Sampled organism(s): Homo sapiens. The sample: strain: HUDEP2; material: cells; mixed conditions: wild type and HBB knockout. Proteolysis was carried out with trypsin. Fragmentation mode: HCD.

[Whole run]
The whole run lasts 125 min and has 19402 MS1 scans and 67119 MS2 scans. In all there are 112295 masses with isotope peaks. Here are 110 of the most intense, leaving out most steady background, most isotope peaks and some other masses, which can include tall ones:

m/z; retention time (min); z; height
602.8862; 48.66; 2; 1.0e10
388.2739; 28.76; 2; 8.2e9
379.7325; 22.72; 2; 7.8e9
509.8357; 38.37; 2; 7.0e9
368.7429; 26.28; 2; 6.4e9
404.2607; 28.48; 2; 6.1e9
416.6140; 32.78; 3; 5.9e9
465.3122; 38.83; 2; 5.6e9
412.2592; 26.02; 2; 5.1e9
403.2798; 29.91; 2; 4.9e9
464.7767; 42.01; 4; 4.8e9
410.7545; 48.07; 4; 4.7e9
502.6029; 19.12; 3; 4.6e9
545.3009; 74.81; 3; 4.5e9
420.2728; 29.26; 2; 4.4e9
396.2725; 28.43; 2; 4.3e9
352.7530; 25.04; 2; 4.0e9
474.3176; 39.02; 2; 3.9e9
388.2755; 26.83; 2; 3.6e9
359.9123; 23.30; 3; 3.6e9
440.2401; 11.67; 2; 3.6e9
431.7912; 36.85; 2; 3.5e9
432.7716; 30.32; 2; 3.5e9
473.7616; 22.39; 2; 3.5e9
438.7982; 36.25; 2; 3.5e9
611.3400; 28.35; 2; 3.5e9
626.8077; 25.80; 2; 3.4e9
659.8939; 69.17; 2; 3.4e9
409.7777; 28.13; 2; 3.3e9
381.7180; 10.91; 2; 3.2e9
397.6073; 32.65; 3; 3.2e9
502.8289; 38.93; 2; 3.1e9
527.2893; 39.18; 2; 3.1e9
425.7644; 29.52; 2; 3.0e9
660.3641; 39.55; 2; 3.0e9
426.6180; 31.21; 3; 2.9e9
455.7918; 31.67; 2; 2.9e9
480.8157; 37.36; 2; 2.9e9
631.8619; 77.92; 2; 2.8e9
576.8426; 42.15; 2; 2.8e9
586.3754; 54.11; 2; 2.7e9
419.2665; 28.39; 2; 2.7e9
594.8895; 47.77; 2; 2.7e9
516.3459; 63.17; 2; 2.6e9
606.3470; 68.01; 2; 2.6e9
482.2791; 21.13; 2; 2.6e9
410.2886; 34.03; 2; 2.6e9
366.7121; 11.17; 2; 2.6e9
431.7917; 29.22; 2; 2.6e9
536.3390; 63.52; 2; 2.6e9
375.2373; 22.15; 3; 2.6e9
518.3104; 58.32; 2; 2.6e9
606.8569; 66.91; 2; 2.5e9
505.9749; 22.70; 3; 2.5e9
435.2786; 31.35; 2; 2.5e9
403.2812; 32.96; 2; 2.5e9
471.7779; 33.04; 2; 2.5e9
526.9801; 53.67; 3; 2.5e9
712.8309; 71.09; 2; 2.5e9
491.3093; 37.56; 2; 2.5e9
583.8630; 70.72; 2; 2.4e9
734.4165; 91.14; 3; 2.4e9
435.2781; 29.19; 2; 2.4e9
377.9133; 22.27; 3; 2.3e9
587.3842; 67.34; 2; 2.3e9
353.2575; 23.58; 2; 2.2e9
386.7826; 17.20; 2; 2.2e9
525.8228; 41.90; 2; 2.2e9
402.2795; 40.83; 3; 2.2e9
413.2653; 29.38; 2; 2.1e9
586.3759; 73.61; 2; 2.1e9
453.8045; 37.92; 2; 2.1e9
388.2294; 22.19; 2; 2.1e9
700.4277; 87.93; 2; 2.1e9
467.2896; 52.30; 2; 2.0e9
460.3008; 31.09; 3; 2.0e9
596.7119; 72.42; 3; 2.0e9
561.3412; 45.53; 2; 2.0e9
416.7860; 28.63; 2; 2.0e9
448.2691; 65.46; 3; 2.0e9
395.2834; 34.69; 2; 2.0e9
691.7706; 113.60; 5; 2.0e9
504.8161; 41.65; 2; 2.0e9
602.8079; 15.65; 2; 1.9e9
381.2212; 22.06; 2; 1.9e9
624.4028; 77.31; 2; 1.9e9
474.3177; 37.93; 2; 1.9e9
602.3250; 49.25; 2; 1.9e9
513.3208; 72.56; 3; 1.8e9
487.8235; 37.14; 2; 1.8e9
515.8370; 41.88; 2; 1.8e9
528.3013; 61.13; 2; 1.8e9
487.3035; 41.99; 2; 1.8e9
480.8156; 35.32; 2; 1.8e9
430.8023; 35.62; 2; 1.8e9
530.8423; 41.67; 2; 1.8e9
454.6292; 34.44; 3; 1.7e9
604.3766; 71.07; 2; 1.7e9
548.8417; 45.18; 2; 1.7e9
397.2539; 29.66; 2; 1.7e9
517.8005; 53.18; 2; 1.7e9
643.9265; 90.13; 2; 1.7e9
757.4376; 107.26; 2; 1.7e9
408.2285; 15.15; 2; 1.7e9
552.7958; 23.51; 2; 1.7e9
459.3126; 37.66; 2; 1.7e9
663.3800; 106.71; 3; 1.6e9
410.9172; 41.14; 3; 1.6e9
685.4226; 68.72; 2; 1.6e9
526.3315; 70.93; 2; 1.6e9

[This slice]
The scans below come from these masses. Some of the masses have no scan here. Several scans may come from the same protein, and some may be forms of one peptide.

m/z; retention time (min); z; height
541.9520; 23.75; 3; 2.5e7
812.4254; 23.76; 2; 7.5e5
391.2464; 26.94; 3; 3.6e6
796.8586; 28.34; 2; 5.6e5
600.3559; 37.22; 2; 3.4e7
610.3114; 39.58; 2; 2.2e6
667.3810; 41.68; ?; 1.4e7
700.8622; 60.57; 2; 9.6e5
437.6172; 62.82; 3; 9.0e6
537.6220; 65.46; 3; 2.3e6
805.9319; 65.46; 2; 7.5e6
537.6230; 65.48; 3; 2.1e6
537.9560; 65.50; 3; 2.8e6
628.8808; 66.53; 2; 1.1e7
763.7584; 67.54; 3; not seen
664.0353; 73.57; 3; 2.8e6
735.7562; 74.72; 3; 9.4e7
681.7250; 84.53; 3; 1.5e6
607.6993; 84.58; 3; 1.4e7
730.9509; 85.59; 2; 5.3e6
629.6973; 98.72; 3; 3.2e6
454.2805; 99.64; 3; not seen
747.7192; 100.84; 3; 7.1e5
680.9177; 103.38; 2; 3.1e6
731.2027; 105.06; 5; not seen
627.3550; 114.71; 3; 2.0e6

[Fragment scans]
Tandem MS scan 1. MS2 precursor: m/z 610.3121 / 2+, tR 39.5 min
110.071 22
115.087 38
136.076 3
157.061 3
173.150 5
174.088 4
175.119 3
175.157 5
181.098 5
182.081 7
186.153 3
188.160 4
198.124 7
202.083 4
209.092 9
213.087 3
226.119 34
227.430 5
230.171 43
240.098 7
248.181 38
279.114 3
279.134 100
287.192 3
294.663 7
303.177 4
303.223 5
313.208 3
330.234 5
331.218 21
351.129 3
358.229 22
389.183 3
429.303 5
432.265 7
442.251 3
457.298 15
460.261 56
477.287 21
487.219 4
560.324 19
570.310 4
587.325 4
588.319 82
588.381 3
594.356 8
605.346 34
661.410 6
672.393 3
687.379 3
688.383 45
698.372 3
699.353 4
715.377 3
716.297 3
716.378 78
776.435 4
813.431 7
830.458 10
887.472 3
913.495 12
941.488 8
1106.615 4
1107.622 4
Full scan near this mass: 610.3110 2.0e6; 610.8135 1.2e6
Putative peptide: (tmt)-TEQQPQPY 99%
From: ETS-related transcription factor Elf-1 (ELF1, P32519)
Assignments:
279.134: y2
588.319: b3
716.378: b4
460.261: b2
688.383: a4
230.171: intact tag
226.119: int. QP
331.218: b1
560.324: a3
913.495: a6
941.488: b6
432.265: a2
198.124: int. QP-CO
813.431: b5
182.081: y1
303.223: a1
699.353: b4-NH3
487.219: y4-NH3
570.310: b3-H2O
389.183: y3-H2O
442.251: b2-H2O
136.076: imm Y
698.372: b4-H2O

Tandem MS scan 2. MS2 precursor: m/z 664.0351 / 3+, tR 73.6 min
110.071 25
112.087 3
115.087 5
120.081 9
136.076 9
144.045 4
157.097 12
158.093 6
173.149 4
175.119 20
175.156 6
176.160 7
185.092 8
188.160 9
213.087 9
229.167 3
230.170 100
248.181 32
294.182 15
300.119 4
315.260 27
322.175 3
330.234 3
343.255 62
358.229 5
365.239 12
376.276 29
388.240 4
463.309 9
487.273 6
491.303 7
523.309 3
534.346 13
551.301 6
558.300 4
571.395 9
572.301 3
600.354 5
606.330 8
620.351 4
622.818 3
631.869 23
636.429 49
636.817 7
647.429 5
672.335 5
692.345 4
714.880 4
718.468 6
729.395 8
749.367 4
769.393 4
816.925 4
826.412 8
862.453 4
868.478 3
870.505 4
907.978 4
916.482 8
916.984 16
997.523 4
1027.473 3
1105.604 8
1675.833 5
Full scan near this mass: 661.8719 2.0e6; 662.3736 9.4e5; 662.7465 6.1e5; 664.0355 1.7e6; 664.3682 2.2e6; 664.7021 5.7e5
Putative peptide: (tmt)-QELEREEEALASK(tmt) 99%
From: Smoothelin (SMTN, P53814)
Assignments:
230.170: intact tag
376.276: y1
534.346: y3
463.309: y2
729.395: b4
1105.604: y8
636.817: b8^2+
487.273: b2
718.468: y5
600.354: b3
358.229: b1
647.429: y4
672.335: b9^2+
997.523: b6-NH3
330.234: a1
868.478: b5-NH3
112.087: imm R-NH3
572.301: b7^2+

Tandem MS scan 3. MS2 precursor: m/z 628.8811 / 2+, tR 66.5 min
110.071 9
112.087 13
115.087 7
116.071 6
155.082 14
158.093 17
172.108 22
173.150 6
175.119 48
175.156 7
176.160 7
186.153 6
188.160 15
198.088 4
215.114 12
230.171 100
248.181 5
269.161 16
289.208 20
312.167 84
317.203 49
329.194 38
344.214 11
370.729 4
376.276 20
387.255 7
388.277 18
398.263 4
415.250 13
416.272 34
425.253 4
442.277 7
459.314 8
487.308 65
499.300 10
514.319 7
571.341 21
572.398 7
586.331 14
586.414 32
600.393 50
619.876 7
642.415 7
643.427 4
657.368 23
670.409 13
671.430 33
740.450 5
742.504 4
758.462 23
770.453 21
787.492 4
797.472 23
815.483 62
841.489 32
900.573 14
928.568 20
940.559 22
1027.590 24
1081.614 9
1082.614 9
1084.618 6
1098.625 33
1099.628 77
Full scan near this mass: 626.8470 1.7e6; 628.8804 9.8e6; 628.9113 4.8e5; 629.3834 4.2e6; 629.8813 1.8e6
Putative peptide: (tmt)-SVALASGLPGR 99%
From: GRIP and coiled-coil domain-containing protein 1 (GCC1, Q96CN9)
Assignments:
230.171: intact tag
312.167: y3-NH3
487.308: b3
815.483: b7
600.393: b4
317.203: b1
175.119: y1
329.194: y3
416.272: b2
671.430: b5
841.489: y9
657.368: y7
797.472: b7-H2O
758.462: b6
940.559: y10
770.453: y8
928.568: b8
289.208: a1
388.277: a2
158.093: y1-NH3
900.573: a8
586.331: y6
155.082: int. PG
112.087: imm R-NH3
215.114: y2-NH3
499.300: y5
459.314: a3
572.398: a4
619.876: precursor-H2O^2+
442.277: y4
740.450: b6-H2O
787.492: a7
425.253: y4-NH3
398.263: b2-H2O
Probably co-isolated: (tmt)-NAVGVPIK(tmt) [z=2] - y1 376.276, b2 415.250, b3 514.319, b4 571.341, y3 586.414, b5 670.409, y5 742.504

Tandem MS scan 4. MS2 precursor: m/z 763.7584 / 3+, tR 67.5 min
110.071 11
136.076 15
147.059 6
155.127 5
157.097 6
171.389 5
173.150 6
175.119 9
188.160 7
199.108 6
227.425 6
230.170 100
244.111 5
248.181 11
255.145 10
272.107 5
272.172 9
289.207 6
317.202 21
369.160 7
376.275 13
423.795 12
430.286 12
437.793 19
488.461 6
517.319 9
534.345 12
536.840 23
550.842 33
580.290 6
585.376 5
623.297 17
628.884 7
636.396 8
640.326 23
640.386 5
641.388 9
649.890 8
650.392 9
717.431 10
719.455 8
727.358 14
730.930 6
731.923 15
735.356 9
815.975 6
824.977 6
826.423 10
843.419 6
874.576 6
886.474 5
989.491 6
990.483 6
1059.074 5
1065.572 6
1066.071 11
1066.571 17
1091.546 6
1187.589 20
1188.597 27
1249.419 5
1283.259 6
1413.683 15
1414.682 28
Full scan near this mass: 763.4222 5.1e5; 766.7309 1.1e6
Putative peptide: [+229.1629]-SLSK[+229.1629]PEPTYVSPPC[+71.0371]PR via the M+2 peak 90%
From: Treslin (TICRR, Q7Z2Z1)
Assignments:
230.170: intact tag
550.842: b6^2+
1414.682: y12 isotope
1188.597: y10 isotope
640.326: y5
317.202: b1
1187.589: y10
437.793: b4^2+
623.297: y5-NH3
1413.683: y12
136.076: imm Y
727.358: y6
430.286: b2
826.423: y7
255.145: y2-NH3
650.392: b8^2+ isotope
272.172: y2
517.319: b3
175.119: y1
649.890: b8^2+
369.160: int. PPC[+71.0371]
989.491: y8
289.207: a1
874.576: b4

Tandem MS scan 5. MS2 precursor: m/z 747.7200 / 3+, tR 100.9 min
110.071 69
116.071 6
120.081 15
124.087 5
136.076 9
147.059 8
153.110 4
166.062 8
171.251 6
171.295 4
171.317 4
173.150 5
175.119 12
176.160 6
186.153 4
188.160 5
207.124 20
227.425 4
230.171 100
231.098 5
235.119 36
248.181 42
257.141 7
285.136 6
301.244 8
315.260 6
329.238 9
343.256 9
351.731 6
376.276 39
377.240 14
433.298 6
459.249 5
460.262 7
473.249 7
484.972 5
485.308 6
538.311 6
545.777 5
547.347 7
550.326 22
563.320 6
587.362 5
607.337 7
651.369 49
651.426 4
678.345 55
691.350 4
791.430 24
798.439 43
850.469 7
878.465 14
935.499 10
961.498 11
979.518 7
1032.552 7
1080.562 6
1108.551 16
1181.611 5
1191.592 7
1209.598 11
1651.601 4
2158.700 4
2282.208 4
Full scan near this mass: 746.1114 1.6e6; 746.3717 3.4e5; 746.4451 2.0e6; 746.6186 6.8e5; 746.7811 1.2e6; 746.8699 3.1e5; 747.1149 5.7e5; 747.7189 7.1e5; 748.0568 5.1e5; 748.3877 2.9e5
Putative peptide: [+229.1629]-FWDLSTETPHFTC[+71.0371]K[+229.1629] 90%
From: Notchless protein homolog 1 (NLE1, Q9NVX2)
Assignments:
230.171: intact tag
110.071: imm H
678.345: b3
651.369: y3
798.439: y4
376.276: y1
235.119: int. PH
791.430: b4
550.326: y2
207.124: int. PH-CO
1108.551: b7
120.081: imm F
878.465: b5
377.240: b1
961.498: b6-H2O
1209.598: b8
935.499: y5
1191.592: b8-H2O
850.469: a5
1032.552: y6
979.518: b6
257.141: int. HF-CO
563.320: b2
285.136: int. HF
1080.562: a7
231.098: int. TE
1181.611: a8
459.249: y5-H2O^2+

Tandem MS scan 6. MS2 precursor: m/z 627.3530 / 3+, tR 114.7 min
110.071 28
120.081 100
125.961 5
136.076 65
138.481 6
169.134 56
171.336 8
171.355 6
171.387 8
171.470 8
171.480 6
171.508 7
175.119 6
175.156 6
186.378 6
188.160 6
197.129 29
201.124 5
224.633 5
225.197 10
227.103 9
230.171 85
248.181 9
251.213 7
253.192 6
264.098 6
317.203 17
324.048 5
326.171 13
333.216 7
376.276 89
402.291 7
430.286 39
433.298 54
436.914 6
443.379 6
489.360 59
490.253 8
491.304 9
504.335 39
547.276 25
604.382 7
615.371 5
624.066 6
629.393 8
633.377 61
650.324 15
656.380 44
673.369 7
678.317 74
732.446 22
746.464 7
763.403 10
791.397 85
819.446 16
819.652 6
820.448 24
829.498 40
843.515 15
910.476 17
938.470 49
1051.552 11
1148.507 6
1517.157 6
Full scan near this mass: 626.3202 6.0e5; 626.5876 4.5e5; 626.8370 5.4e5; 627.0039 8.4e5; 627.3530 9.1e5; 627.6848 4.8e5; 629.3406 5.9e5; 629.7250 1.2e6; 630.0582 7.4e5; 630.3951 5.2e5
Putative peptide: (tmt)-MEGMLFLPVEAGK(tmt) 99%
From: Treslin (TICRR, Q7Z2Z1)
Assignments:
120.081: imm F
376.276: y1
791.397: b5
230.171: intact tag
678.317: b4
633.377: y4
169.134: int. PV-CO
433.298: y2
938.470: b6
829.498: y6
504.335: y3
197.129: int. PV
547.276: b3
732.446: y5
910.476: a6
650.324: a4
326.171: int. PVE
1051.552: b7
763.403: a5
490.253: b2
333.216: a1
615.371: y4-H2O

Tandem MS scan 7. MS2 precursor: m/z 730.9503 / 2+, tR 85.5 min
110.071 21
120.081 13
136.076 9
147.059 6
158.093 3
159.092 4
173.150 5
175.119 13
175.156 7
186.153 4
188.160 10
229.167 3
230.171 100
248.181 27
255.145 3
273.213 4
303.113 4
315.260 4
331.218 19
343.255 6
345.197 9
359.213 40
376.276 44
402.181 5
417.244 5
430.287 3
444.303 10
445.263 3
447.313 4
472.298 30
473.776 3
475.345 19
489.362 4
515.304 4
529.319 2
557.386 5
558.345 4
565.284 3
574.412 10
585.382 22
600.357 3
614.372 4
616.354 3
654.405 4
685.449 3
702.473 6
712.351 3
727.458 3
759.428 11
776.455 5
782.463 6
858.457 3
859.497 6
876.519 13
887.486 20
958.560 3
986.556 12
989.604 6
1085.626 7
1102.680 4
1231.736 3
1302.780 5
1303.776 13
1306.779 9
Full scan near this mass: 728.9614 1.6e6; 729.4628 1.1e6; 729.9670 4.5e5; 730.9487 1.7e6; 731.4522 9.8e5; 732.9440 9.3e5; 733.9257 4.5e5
Putative peptide: [+229.1629]-ELLC[+71.0371]QVVK[+229.1629] 90%
From: Ubinuclein-1 (UBN1, Q9NPG3)
Assignments:
230.171: intact tag
376.276: y1
359.213: b1
472.298: b2
585.382: b3
887.486: b5
475.345: y2
331.218: a1
876.519: y5
986.556: b6
759.428: b4
574.412: y3
444.303: a2
1085.626: b7
859.497: y5-NH3
989.604: y6
702.473: y4
557.386: a3
402.181: int. C[+71.0371]QV
303.113: int. C[+71.0371]Q
1102.680: y7
958.560: a6
685.449: y4-NH3

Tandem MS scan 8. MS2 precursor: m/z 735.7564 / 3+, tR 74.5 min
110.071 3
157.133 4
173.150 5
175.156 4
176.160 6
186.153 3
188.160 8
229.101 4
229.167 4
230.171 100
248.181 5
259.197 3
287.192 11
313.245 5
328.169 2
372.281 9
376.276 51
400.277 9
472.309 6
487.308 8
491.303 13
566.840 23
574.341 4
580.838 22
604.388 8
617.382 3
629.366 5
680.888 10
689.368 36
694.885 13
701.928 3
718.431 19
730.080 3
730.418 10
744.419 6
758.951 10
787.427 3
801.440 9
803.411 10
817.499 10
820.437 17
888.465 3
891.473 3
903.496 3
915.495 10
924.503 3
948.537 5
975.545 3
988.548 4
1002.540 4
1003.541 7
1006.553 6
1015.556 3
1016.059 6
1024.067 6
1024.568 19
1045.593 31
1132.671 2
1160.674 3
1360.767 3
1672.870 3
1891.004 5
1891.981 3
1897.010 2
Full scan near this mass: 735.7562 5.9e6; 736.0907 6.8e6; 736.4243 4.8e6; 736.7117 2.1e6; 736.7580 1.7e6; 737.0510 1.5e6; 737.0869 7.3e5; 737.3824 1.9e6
Putative peptide: (tmt)-GLSSDNK(tmt)PMVNLDK(tmt) 99%
From: SAP domain-containing ribonucleoprotein (SARNP, P82979)
Assignments:
230.171: intact tag
376.276: y1
689.368: b5
1045.593: y7
580.838: b7^2+
718.431: y4
491.303: y2
694.885: b9^2+
287.192: b1
758.951: y9^2+
817.499: y5
803.411: b6
915.495: b13^2+
400.277: b2
801.440: b11^2+
372.281: a2
604.388: y3
487.308: b3
744.419: b10^2+
472.309: int. NK(tmt)
948.537: y6
629.366: b8^2+
229.101: int. PM
574.341: b4
701.928: y8^2+
259.197: a1
1160.674: b7
730.080: precursor-NH3^3+
903.496: y12^2+
1132.671: a7
328.169: int. PMV

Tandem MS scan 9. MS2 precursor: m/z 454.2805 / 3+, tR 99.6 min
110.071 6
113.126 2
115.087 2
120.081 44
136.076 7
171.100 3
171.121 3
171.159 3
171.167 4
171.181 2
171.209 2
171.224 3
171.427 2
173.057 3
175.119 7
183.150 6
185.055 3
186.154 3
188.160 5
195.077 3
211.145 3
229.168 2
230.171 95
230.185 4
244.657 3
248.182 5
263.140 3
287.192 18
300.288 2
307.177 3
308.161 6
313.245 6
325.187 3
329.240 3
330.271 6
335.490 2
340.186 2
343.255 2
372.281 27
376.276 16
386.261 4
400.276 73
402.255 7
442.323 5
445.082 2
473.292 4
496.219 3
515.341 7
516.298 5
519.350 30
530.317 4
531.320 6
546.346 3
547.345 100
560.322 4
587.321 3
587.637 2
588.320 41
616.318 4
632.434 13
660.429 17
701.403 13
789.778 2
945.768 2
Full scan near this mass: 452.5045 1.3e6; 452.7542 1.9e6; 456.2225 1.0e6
Putative peptide: (tmt)-GLFIIDD(-h2o)K(tmt) 55%; (tmt)-GLFIID(-h2o)DK(tmt) 35%
The fragments leave the site open.
From: Peroxiredoxin-1 (PRDX1, Q06830) (or a close relative)
Assignments (best match):
547.345: b3
230.171: intact tag
400.276: b2
120.081: imm F
588.320: y3
519.350: a3
372.281: a2
287.192: b1
660.429: b4
376.276: y1
632.434: a4
701.403: y4
473.292: y2

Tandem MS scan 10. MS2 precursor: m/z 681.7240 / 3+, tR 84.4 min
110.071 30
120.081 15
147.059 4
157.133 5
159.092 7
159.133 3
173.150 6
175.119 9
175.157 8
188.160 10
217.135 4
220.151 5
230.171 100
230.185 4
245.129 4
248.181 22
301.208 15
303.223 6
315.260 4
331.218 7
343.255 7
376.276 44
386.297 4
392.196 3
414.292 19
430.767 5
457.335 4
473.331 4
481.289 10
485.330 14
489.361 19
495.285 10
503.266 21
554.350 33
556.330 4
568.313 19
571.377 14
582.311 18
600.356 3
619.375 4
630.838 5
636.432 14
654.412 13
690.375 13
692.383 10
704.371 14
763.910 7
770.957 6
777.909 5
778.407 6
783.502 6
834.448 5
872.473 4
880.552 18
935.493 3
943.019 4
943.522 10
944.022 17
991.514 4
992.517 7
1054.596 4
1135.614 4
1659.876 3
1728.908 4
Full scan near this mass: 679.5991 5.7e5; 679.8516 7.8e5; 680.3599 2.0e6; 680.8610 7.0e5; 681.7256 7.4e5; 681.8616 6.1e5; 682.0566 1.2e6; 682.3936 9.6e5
Putative peptide: [+229.1629]-TGDK[+229.1629]EC[+71.0371]PFFIK[+229.1629] 90%
From: Retinitis pigmentosa 9 protein (RP9, Q8TA86)
Assignments:
230.171: intact tag
376.276: y1
503.266: b3
489.361: y2
582.311: b6^2+
880.552: y5
120.081: imm F
704.371: b8^2+
636.432: y3
495.285: b5^2+
331.218: b1
778.407: b9^2+ isotope
783.502: y4
770.957: y8^2+
303.223: a1
777.909: b9^2+
630.838: b7^2+
834.448: b10^2+
430.767: b4^2+
1054.596: y6
392.196: int. PFF

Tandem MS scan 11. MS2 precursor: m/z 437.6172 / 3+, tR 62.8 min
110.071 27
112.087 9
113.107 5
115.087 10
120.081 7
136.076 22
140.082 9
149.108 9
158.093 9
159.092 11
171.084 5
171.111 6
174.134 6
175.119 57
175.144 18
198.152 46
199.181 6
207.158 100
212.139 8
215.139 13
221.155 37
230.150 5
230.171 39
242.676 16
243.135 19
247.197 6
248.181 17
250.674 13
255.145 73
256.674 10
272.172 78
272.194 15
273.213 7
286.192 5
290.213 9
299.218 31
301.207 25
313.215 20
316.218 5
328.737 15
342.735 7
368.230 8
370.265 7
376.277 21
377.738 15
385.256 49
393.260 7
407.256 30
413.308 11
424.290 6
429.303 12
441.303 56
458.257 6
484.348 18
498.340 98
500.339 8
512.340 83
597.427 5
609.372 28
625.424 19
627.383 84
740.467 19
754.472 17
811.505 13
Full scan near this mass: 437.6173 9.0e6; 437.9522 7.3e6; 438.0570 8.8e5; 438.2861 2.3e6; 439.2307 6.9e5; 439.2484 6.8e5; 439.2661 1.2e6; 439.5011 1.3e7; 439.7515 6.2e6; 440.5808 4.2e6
Putative peptide: unassigned

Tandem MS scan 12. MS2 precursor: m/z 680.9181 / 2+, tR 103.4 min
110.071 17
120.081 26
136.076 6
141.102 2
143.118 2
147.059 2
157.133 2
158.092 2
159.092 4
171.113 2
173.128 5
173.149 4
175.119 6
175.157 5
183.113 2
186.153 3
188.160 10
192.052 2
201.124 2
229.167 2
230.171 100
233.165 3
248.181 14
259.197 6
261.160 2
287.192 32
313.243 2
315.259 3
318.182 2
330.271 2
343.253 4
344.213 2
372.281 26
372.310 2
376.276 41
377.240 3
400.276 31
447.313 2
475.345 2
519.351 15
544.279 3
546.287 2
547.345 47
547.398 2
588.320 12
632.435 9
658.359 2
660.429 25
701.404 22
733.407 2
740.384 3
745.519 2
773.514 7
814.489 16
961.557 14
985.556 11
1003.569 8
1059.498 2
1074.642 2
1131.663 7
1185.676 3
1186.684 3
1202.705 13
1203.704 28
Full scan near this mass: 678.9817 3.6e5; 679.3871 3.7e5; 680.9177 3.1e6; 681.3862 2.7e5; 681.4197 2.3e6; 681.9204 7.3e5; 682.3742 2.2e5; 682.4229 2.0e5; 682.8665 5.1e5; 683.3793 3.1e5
Putative peptide: (tmt)-GLFIID(-h2o)DK(tmt) 45%; (tmt)-GLFIIDD(-h2o)K(tmt) 45%
The fragments leave the site open.
From: Peroxiredoxin-1 (PRDX1, Q06830) (or a close relative)
Assignments (best match):
230.171: intact tag
547.345: b3
376.276: y1
287.192: b1
400.276: b2
372.281: a2
120.081: imm F
660.429: b4
701.404: y4
814.489: y5
519.351: a3
961.557: y6
588.320: y3
985.556: b7
632.435: a4
773.514: b5
259.197: a1
233.165: int. LF-CO
261.160: int. LF
1074.642: y7
745.519: a5

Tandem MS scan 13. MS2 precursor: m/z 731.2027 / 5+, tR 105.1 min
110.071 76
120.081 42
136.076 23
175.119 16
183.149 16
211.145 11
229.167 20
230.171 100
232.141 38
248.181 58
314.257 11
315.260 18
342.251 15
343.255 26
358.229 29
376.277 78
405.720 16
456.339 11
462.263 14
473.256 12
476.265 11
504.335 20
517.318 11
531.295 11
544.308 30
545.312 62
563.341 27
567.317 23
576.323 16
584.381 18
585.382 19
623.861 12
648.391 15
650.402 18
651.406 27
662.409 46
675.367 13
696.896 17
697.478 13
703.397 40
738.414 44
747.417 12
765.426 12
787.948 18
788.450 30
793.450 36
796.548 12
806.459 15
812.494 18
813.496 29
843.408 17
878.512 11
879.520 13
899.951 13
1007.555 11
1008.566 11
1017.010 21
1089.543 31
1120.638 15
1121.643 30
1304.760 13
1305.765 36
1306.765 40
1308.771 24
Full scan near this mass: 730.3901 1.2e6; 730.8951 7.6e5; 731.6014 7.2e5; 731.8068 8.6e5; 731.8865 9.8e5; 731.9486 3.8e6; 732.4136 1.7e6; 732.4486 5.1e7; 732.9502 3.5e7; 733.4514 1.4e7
Putative peptide: (tmt)-NQQLHTVTLQTVPLTTVIASTDPSAGTGSQK(tmt) 90%
From: ETS-related transcription factor Elf-1 (ELF1, P32519)
Assignments:
230.171: intact tag
376.277: y1
110.071: imm H
738.414: b11-H2O^2+
788.450: y6-H2O
567.317: b8-H2O^2+
504.335: y2
787.948: b12-H2O^2+
696.896: b10^2+
576.323: b8^2+
648.391: y4
806.459: y6
623.861: b9-H2O^2+
747.417: b11^2+
531.295: y9^2+
476.265: b6^2+

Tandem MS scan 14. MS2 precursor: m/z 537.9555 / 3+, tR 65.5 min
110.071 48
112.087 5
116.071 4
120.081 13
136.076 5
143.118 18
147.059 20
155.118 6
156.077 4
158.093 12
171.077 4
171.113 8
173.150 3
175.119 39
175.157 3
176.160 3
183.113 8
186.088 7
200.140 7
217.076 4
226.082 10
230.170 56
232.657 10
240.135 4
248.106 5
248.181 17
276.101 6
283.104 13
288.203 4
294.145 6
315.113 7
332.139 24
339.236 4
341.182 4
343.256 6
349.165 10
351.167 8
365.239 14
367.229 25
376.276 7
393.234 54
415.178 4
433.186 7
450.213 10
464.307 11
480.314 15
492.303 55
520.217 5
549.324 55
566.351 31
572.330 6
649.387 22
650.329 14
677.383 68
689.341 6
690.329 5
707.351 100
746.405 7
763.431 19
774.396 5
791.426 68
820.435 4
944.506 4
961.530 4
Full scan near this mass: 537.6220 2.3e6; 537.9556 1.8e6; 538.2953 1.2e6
Putative peptide: [+229.1629]-YVGQNIGLSTC[+71.0371]R via the M+1 peak 90%
From: NmrA-like family domain-containing protein 1 (NMRAL1, Q9HBL8)
Assignments:
707.351: y6
791.426: b5
677.383: b4
230.170: intact tag
492.303: b2
549.324: b3
393.234: b1
175.119: y1
332.139: y2-NH3
649.387: a4
763.431: a5
143.118: int. IG-CO
365.239: a1
650.329: y5
158.093: y1-NH3
464.307: a2
450.213: y3
349.165: y2
171.113: int. IG
186.088: int. GQ
433.186: y3-NH3
689.341: y6-H2O
276.101: int. TC[+71.0371]
112.087: imm R-NH3
248.106: int. TC[+71.0371]-CO
520.217: y4-NH3
690.329: y6-NH3
136.076: imm Y
774.396: b5-NH3
961.530: b7
944.506: b7-NH3
820.435: y7

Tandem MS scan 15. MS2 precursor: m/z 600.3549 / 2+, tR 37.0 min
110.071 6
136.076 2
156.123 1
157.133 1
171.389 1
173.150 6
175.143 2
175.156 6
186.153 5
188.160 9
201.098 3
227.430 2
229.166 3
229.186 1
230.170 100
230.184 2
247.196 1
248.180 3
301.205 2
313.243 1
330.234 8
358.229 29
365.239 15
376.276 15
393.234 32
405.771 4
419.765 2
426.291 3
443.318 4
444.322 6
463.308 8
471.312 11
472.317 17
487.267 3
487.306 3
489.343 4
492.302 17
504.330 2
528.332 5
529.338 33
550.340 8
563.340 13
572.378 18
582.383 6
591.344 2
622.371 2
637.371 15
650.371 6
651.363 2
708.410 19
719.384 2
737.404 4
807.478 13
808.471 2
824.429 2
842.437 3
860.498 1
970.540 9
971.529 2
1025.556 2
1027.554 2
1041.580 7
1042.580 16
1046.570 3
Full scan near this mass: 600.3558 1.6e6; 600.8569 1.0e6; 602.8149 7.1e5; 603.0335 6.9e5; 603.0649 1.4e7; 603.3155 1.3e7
Putative peptide: (tmt)-YVASSSK(tmt) 99%
From: Notchless protein homolog 1 (NLE1, Q9NVX2)
Assignments:
230.170: intact tag
393.234: b1
708.410: y5
492.302: b2
376.276: y1
365.239: a1
637.371: y4
563.340: b3
807.478: y6
463.308: y2
550.340: y3
650.371: b4
737.404: b5
591.344: precursor-H2O^2+
136.076: imm Y
824.429: b6

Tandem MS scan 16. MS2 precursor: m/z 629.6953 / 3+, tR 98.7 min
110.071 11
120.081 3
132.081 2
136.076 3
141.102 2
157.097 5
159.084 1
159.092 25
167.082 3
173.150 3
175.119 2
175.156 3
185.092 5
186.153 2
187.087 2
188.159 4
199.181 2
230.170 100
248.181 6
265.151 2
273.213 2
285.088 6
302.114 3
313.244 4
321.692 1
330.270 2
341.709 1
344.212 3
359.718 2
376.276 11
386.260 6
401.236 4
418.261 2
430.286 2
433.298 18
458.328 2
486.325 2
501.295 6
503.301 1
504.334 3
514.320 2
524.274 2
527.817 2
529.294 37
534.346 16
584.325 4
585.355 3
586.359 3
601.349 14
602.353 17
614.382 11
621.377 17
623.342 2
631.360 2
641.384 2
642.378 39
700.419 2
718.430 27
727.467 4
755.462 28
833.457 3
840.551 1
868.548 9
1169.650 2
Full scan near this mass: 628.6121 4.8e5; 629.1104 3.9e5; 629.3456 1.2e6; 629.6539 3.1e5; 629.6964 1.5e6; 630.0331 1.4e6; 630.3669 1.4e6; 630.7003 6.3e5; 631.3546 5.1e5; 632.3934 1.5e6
Putative peptide: (tmt)-NGQILLWDPSTGK(tmt) 99%
From: Notchless protein homolog 1 (NLE1, Q9NVX2)
Assignments:
230.170: intact tag
642.378: b4
529.294: b3
755.462: b5
718.430: y5
159.092: imm W
433.298: y2
621.377: y4
534.346: y3
614.382: a4
376.276: y1
868.548: b6
501.295: a3
185.092: int. PS
157.097: int. PS-CO
727.467: a5
401.236: b2
167.082: int. PS-H2O
833.457: y6
344.212: b1
302.114: int. WD
359.718: y5^2+
700.419: y5-H2O
1169.650: b8
840.551: a6

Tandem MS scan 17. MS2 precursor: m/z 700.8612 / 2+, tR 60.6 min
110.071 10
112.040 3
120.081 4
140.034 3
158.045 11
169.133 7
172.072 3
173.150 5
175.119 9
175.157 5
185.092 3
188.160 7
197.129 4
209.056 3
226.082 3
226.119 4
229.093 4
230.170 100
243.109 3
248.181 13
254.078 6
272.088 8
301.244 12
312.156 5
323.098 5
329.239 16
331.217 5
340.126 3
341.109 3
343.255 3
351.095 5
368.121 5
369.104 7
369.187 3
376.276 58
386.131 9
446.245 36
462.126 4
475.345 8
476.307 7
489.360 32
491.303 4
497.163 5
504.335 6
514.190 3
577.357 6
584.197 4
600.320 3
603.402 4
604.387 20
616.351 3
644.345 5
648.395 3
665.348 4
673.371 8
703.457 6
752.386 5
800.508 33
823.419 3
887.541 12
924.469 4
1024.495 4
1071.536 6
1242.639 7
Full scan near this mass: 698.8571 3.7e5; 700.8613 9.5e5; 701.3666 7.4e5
Putative peptide: no reliable match

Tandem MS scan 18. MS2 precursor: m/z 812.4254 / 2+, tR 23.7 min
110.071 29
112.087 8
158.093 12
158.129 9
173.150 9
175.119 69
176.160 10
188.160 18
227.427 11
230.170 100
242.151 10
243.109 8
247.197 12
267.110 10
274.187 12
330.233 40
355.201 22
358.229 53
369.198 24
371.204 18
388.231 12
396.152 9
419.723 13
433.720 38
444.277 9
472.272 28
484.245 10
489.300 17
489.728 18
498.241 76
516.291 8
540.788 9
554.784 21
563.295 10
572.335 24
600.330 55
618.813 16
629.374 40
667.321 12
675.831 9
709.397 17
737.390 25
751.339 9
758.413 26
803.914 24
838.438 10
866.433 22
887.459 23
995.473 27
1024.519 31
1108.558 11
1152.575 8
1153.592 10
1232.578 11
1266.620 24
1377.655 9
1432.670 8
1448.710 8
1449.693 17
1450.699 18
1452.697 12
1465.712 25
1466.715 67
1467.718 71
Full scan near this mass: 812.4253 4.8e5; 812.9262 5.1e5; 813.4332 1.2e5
Putative peptide: (tmt)-QNQHEELQNVR 99%
From: Atlastin-2 (ATL2, Q8NHH9)
Assignments:
230.170: intact tag
498.241: b6^2+
175.119: y1
600.330: b3
358.229: b1
629.374: y5
330.233: a1
433.720: b5^2+
1024.519: y8
110.071: imm H
472.272: b2
995.473: b6
758.413: y6
737.390: b4
803.914: precursor-NH3^2+
572.335: a3
1266.620: y10
887.459: y7
866.433: b5
554.784: b7^2+
371.204: y3-NH3
489.728: b6-NH3^2+
709.397: a4
618.813: b8^2+
667.321: b9-NH3^2+
388.231: y3
158.093: y1-NH3
274.187: y2
1108.558: b7
242.151: int. LQ
838.438: a5
267.110: int. HE
675.831: b9^2+
396.152: int. HEE
444.277: a2
1152.575: y9
112.087: imm R-NH3
243.109: int. NQ
516.291: y4

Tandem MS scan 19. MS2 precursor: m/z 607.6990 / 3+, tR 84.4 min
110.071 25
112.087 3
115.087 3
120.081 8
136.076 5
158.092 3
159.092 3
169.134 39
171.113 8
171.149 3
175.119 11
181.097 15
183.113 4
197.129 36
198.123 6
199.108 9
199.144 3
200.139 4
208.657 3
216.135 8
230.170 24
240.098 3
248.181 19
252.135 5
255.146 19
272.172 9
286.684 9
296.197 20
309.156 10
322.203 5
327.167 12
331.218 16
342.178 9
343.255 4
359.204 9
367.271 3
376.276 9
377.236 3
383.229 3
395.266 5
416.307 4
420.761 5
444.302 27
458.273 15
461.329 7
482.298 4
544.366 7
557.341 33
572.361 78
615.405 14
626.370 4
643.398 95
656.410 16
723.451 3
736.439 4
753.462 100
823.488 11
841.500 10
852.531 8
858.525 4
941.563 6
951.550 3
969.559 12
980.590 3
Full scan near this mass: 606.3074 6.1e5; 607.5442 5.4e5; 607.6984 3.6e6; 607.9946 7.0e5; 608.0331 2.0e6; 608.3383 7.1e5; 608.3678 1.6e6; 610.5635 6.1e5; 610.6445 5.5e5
Putative peptide: (tmt)-TIQAPTQVPVVVSPR 99%
From: ETS-related transcription factor Elf-1 (ELF1, P32519)
Assignments:
753.462: y7
643.398: b4
572.361: b3
169.134: int. VP-CO
197.129: int. VP
557.341: y5
444.302: b2
230.170: intact tag
296.197: int. VPV
255.146: y2-NH3
656.410: y6
331.218: b1
181.097: int. PT-H2O
458.273: y4
615.405: a4
327.167: int. PTQ
969.559: b7
175.119: y1
823.488: b6-H2O
309.156: int. PTQ-H2O
841.500: b6
272.172: y2
342.178: y3-NH3
359.204: y3
199.108: int. PT
171.113: int. PT-CO
852.531: y8
544.366: a3
941.563: a7
395.266: int. VPVV
626.370: b4-NH3
482.298: int. PVVVS
416.307: a2
736.439: y7-NH3
377.236: y7^2+
383.229: int. VVSP
158.092: y1-NH3
951.550: b7-H2O
980.590: y9
171.149: int. VV-CO
112.087: imm R-NH3
199.144: int. VV

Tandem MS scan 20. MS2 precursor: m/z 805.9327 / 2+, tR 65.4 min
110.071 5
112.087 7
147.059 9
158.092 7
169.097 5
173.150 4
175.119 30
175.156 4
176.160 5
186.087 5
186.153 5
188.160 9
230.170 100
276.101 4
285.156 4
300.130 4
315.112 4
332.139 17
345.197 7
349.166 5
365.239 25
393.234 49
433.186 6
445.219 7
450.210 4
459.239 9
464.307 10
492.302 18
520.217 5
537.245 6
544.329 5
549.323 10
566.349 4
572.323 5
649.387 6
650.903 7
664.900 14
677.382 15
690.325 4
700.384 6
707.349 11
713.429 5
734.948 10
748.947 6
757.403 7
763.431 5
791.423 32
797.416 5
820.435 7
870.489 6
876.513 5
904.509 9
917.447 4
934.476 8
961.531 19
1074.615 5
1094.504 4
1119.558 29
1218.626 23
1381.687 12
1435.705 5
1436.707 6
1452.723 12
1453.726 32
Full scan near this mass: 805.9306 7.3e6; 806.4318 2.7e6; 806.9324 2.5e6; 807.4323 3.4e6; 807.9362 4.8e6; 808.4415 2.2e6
Putative peptide: [+229.1629]-YVGQNIGLSTC[+71.0371]R 90%
From: NmrA-like family domain-containing protein 1 (NMRAL1, Q9HBL8)
Assignments:
230.170: intact tag
393.234: b1
791.423: b5
175.119: y1
1119.558: y10
365.239: a1
1218.626: y11
961.531: b7
492.302: b2
332.139: y2-NH3
677.382: b4
707.349: y6
549.323: b3
464.307: a2
904.509: b6
934.476: y8
158.092: y1-NH3
112.087: imm R-NH3
820.435: y7
537.245: y4
649.387: a4
433.186: y3-NH3
876.513: a6
797.416: precursor-NH3^2+
763.431: a5
1074.615: b8
349.166: y2
186.087: int. GQ
520.217: y4-NH3
917.447: y8-NH3
276.101: int. TC[+71.0371]
285.156: int. VGQ
690.325: y6-NH3
450.210: y3
300.130: int. GQN

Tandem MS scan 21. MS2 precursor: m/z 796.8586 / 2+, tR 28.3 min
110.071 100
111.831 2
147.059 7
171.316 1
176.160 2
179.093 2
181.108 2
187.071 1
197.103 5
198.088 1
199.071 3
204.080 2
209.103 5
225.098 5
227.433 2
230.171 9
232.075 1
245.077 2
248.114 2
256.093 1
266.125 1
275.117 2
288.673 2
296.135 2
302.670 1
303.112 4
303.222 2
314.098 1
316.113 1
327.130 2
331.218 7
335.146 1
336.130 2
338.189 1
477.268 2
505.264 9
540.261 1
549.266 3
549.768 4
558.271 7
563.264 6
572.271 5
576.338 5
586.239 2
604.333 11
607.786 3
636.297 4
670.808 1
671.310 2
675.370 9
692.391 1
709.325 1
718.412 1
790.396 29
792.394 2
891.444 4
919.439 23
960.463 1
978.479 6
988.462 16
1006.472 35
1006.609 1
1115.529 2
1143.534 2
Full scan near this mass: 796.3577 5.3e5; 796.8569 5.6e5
Putative peptide: none found

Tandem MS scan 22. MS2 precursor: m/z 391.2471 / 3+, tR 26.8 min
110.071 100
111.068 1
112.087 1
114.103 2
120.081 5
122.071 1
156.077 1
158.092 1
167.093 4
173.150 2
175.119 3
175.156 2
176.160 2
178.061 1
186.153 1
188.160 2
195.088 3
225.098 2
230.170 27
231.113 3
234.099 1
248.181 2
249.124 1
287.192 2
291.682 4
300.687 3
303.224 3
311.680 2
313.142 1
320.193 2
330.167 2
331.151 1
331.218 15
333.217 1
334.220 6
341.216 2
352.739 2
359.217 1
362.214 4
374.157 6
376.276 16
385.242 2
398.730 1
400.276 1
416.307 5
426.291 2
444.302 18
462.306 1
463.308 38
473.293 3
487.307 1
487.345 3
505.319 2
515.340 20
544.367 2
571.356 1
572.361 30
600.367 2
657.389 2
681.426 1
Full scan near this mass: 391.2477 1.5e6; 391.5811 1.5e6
Putative peptide: (tmt)-TLAGHSK(tmt) 99%
From: Notchless protein homolog 1 (NLE1, Q9NVX2)
Assignments:
110.071: imm H
463.308: y2
572.361: b4
230.170: intact tag
515.340: b3
444.302: b2
376.276: y1
331.218: b1
416.307: a2
291.682: y3-H2O^2+
167.093: int. GH-CO
300.687: y3^2+
487.345: a3
303.224: a1
195.088: int. GH
544.367: a4
657.389: y4
385.242: precursor-H2O^3+
426.291: b2-H2O
320.193: y4-H2O^2+
225.098: int. HS
600.367: y3
398.730: b6^2+

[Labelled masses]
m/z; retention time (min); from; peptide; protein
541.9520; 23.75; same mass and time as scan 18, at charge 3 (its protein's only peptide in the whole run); (tmt)-QNQHEELQNVR; ATL2 (rests on one peptide)
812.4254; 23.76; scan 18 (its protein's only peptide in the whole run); (tmt)-QNQHEELQNVR; ATL2 (rests on one peptide)
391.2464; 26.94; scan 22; (tmt)-TLAGHSK(tmt); NLE1
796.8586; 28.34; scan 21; unassigned; -
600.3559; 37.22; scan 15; (tmt)-YVASSSK(tmt); NLE1
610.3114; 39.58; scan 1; (tmt)-TEQQPQPY; ELF1
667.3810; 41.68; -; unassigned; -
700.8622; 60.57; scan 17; unassigned; -
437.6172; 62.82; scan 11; unassigned; -
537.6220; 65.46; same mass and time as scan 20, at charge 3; [+229.1629]-YVGQNIGLSTC[+71.0371]R; NMRAL1
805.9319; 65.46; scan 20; [+229.1629]-YVGQNIGLSTC[+71.0371]R; NMRAL1
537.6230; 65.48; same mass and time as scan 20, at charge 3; [+229.1629]-YVGQNIGLSTC[+71.0371]R; NMRAL1
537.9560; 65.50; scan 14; [+229.1629]-YVGQNIGLSTC[+71.0371]R via the M+1 peak; NMRAL1
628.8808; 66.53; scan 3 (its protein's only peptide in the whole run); (tmt)-SVALASGLPGR; GCC1 (rests on one peptide)
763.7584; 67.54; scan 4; [+229.1629]-SLSK[+229.1629]PEPTYVSPPC[+71.0371]PR via the M+2 peak; TICRR
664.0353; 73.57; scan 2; (tmt)-QELEREEEALASK(tmt); SMTN
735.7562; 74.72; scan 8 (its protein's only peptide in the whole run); (tmt)-GLSSDNK(tmt)PMVNLDK(tmt); SARNP (rests on one peptide)
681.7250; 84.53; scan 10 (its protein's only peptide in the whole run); [+229.1629]-TGDK[+229.1629]EC[+71.0371]PFFIK[+229.1629]; RP9 (rests on one peptide)
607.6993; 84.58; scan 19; (tmt)-TIQAPTQVPVVVSPR; ELF1
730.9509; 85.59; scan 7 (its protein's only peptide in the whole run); [+229.1629]-ELLC[+71.0371]QVVK[+229.1629]; UBN1 (rests on one peptide)
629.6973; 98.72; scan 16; (tmt)-NGQILLWDPSTGK(tmt); NLE1
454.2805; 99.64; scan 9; (tmt)-GLFIIDD(-h2o)K(tmt) (site uncertain); PRDX1 (or a close relative)
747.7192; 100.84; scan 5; [+229.1629]-FWDLSTETPHFTC[+71.0371]K[+229.1629]; NLE1
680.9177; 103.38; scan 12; (tmt)-GLFIID(-h2o)DK(tmt) (site uncertain); PRDX1 (or a close relative)
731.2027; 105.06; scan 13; (tmt)-NQQLHTVTLQTVPLTTVIASTDPSAGTGSQK(tmt); ELF1
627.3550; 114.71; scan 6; (tmt)-MEGMLFLPVEAGK(tmt); TICRR

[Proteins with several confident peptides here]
- Scans 1, 13 and 19: 3 peptides of ETS-related transcription factor Elf-1 (ELF1, P32519). These scans cover residues 420-465 and 585-592 of its 619 residues.
- Scans 4 and 6: 2 peptides of Treslin (TICRR, Q7Z2Z1). These scans cover residues 302-314 and 1613-1628 of its 1910 residues.
- Scans 5, 15, 16 and 22: 4 peptides of Notchless protein homolog 1 (NLE1, Q9NVX2). These scans cover residues 140-153, 177-189, 194-200 and 218-224 of its 485 residues.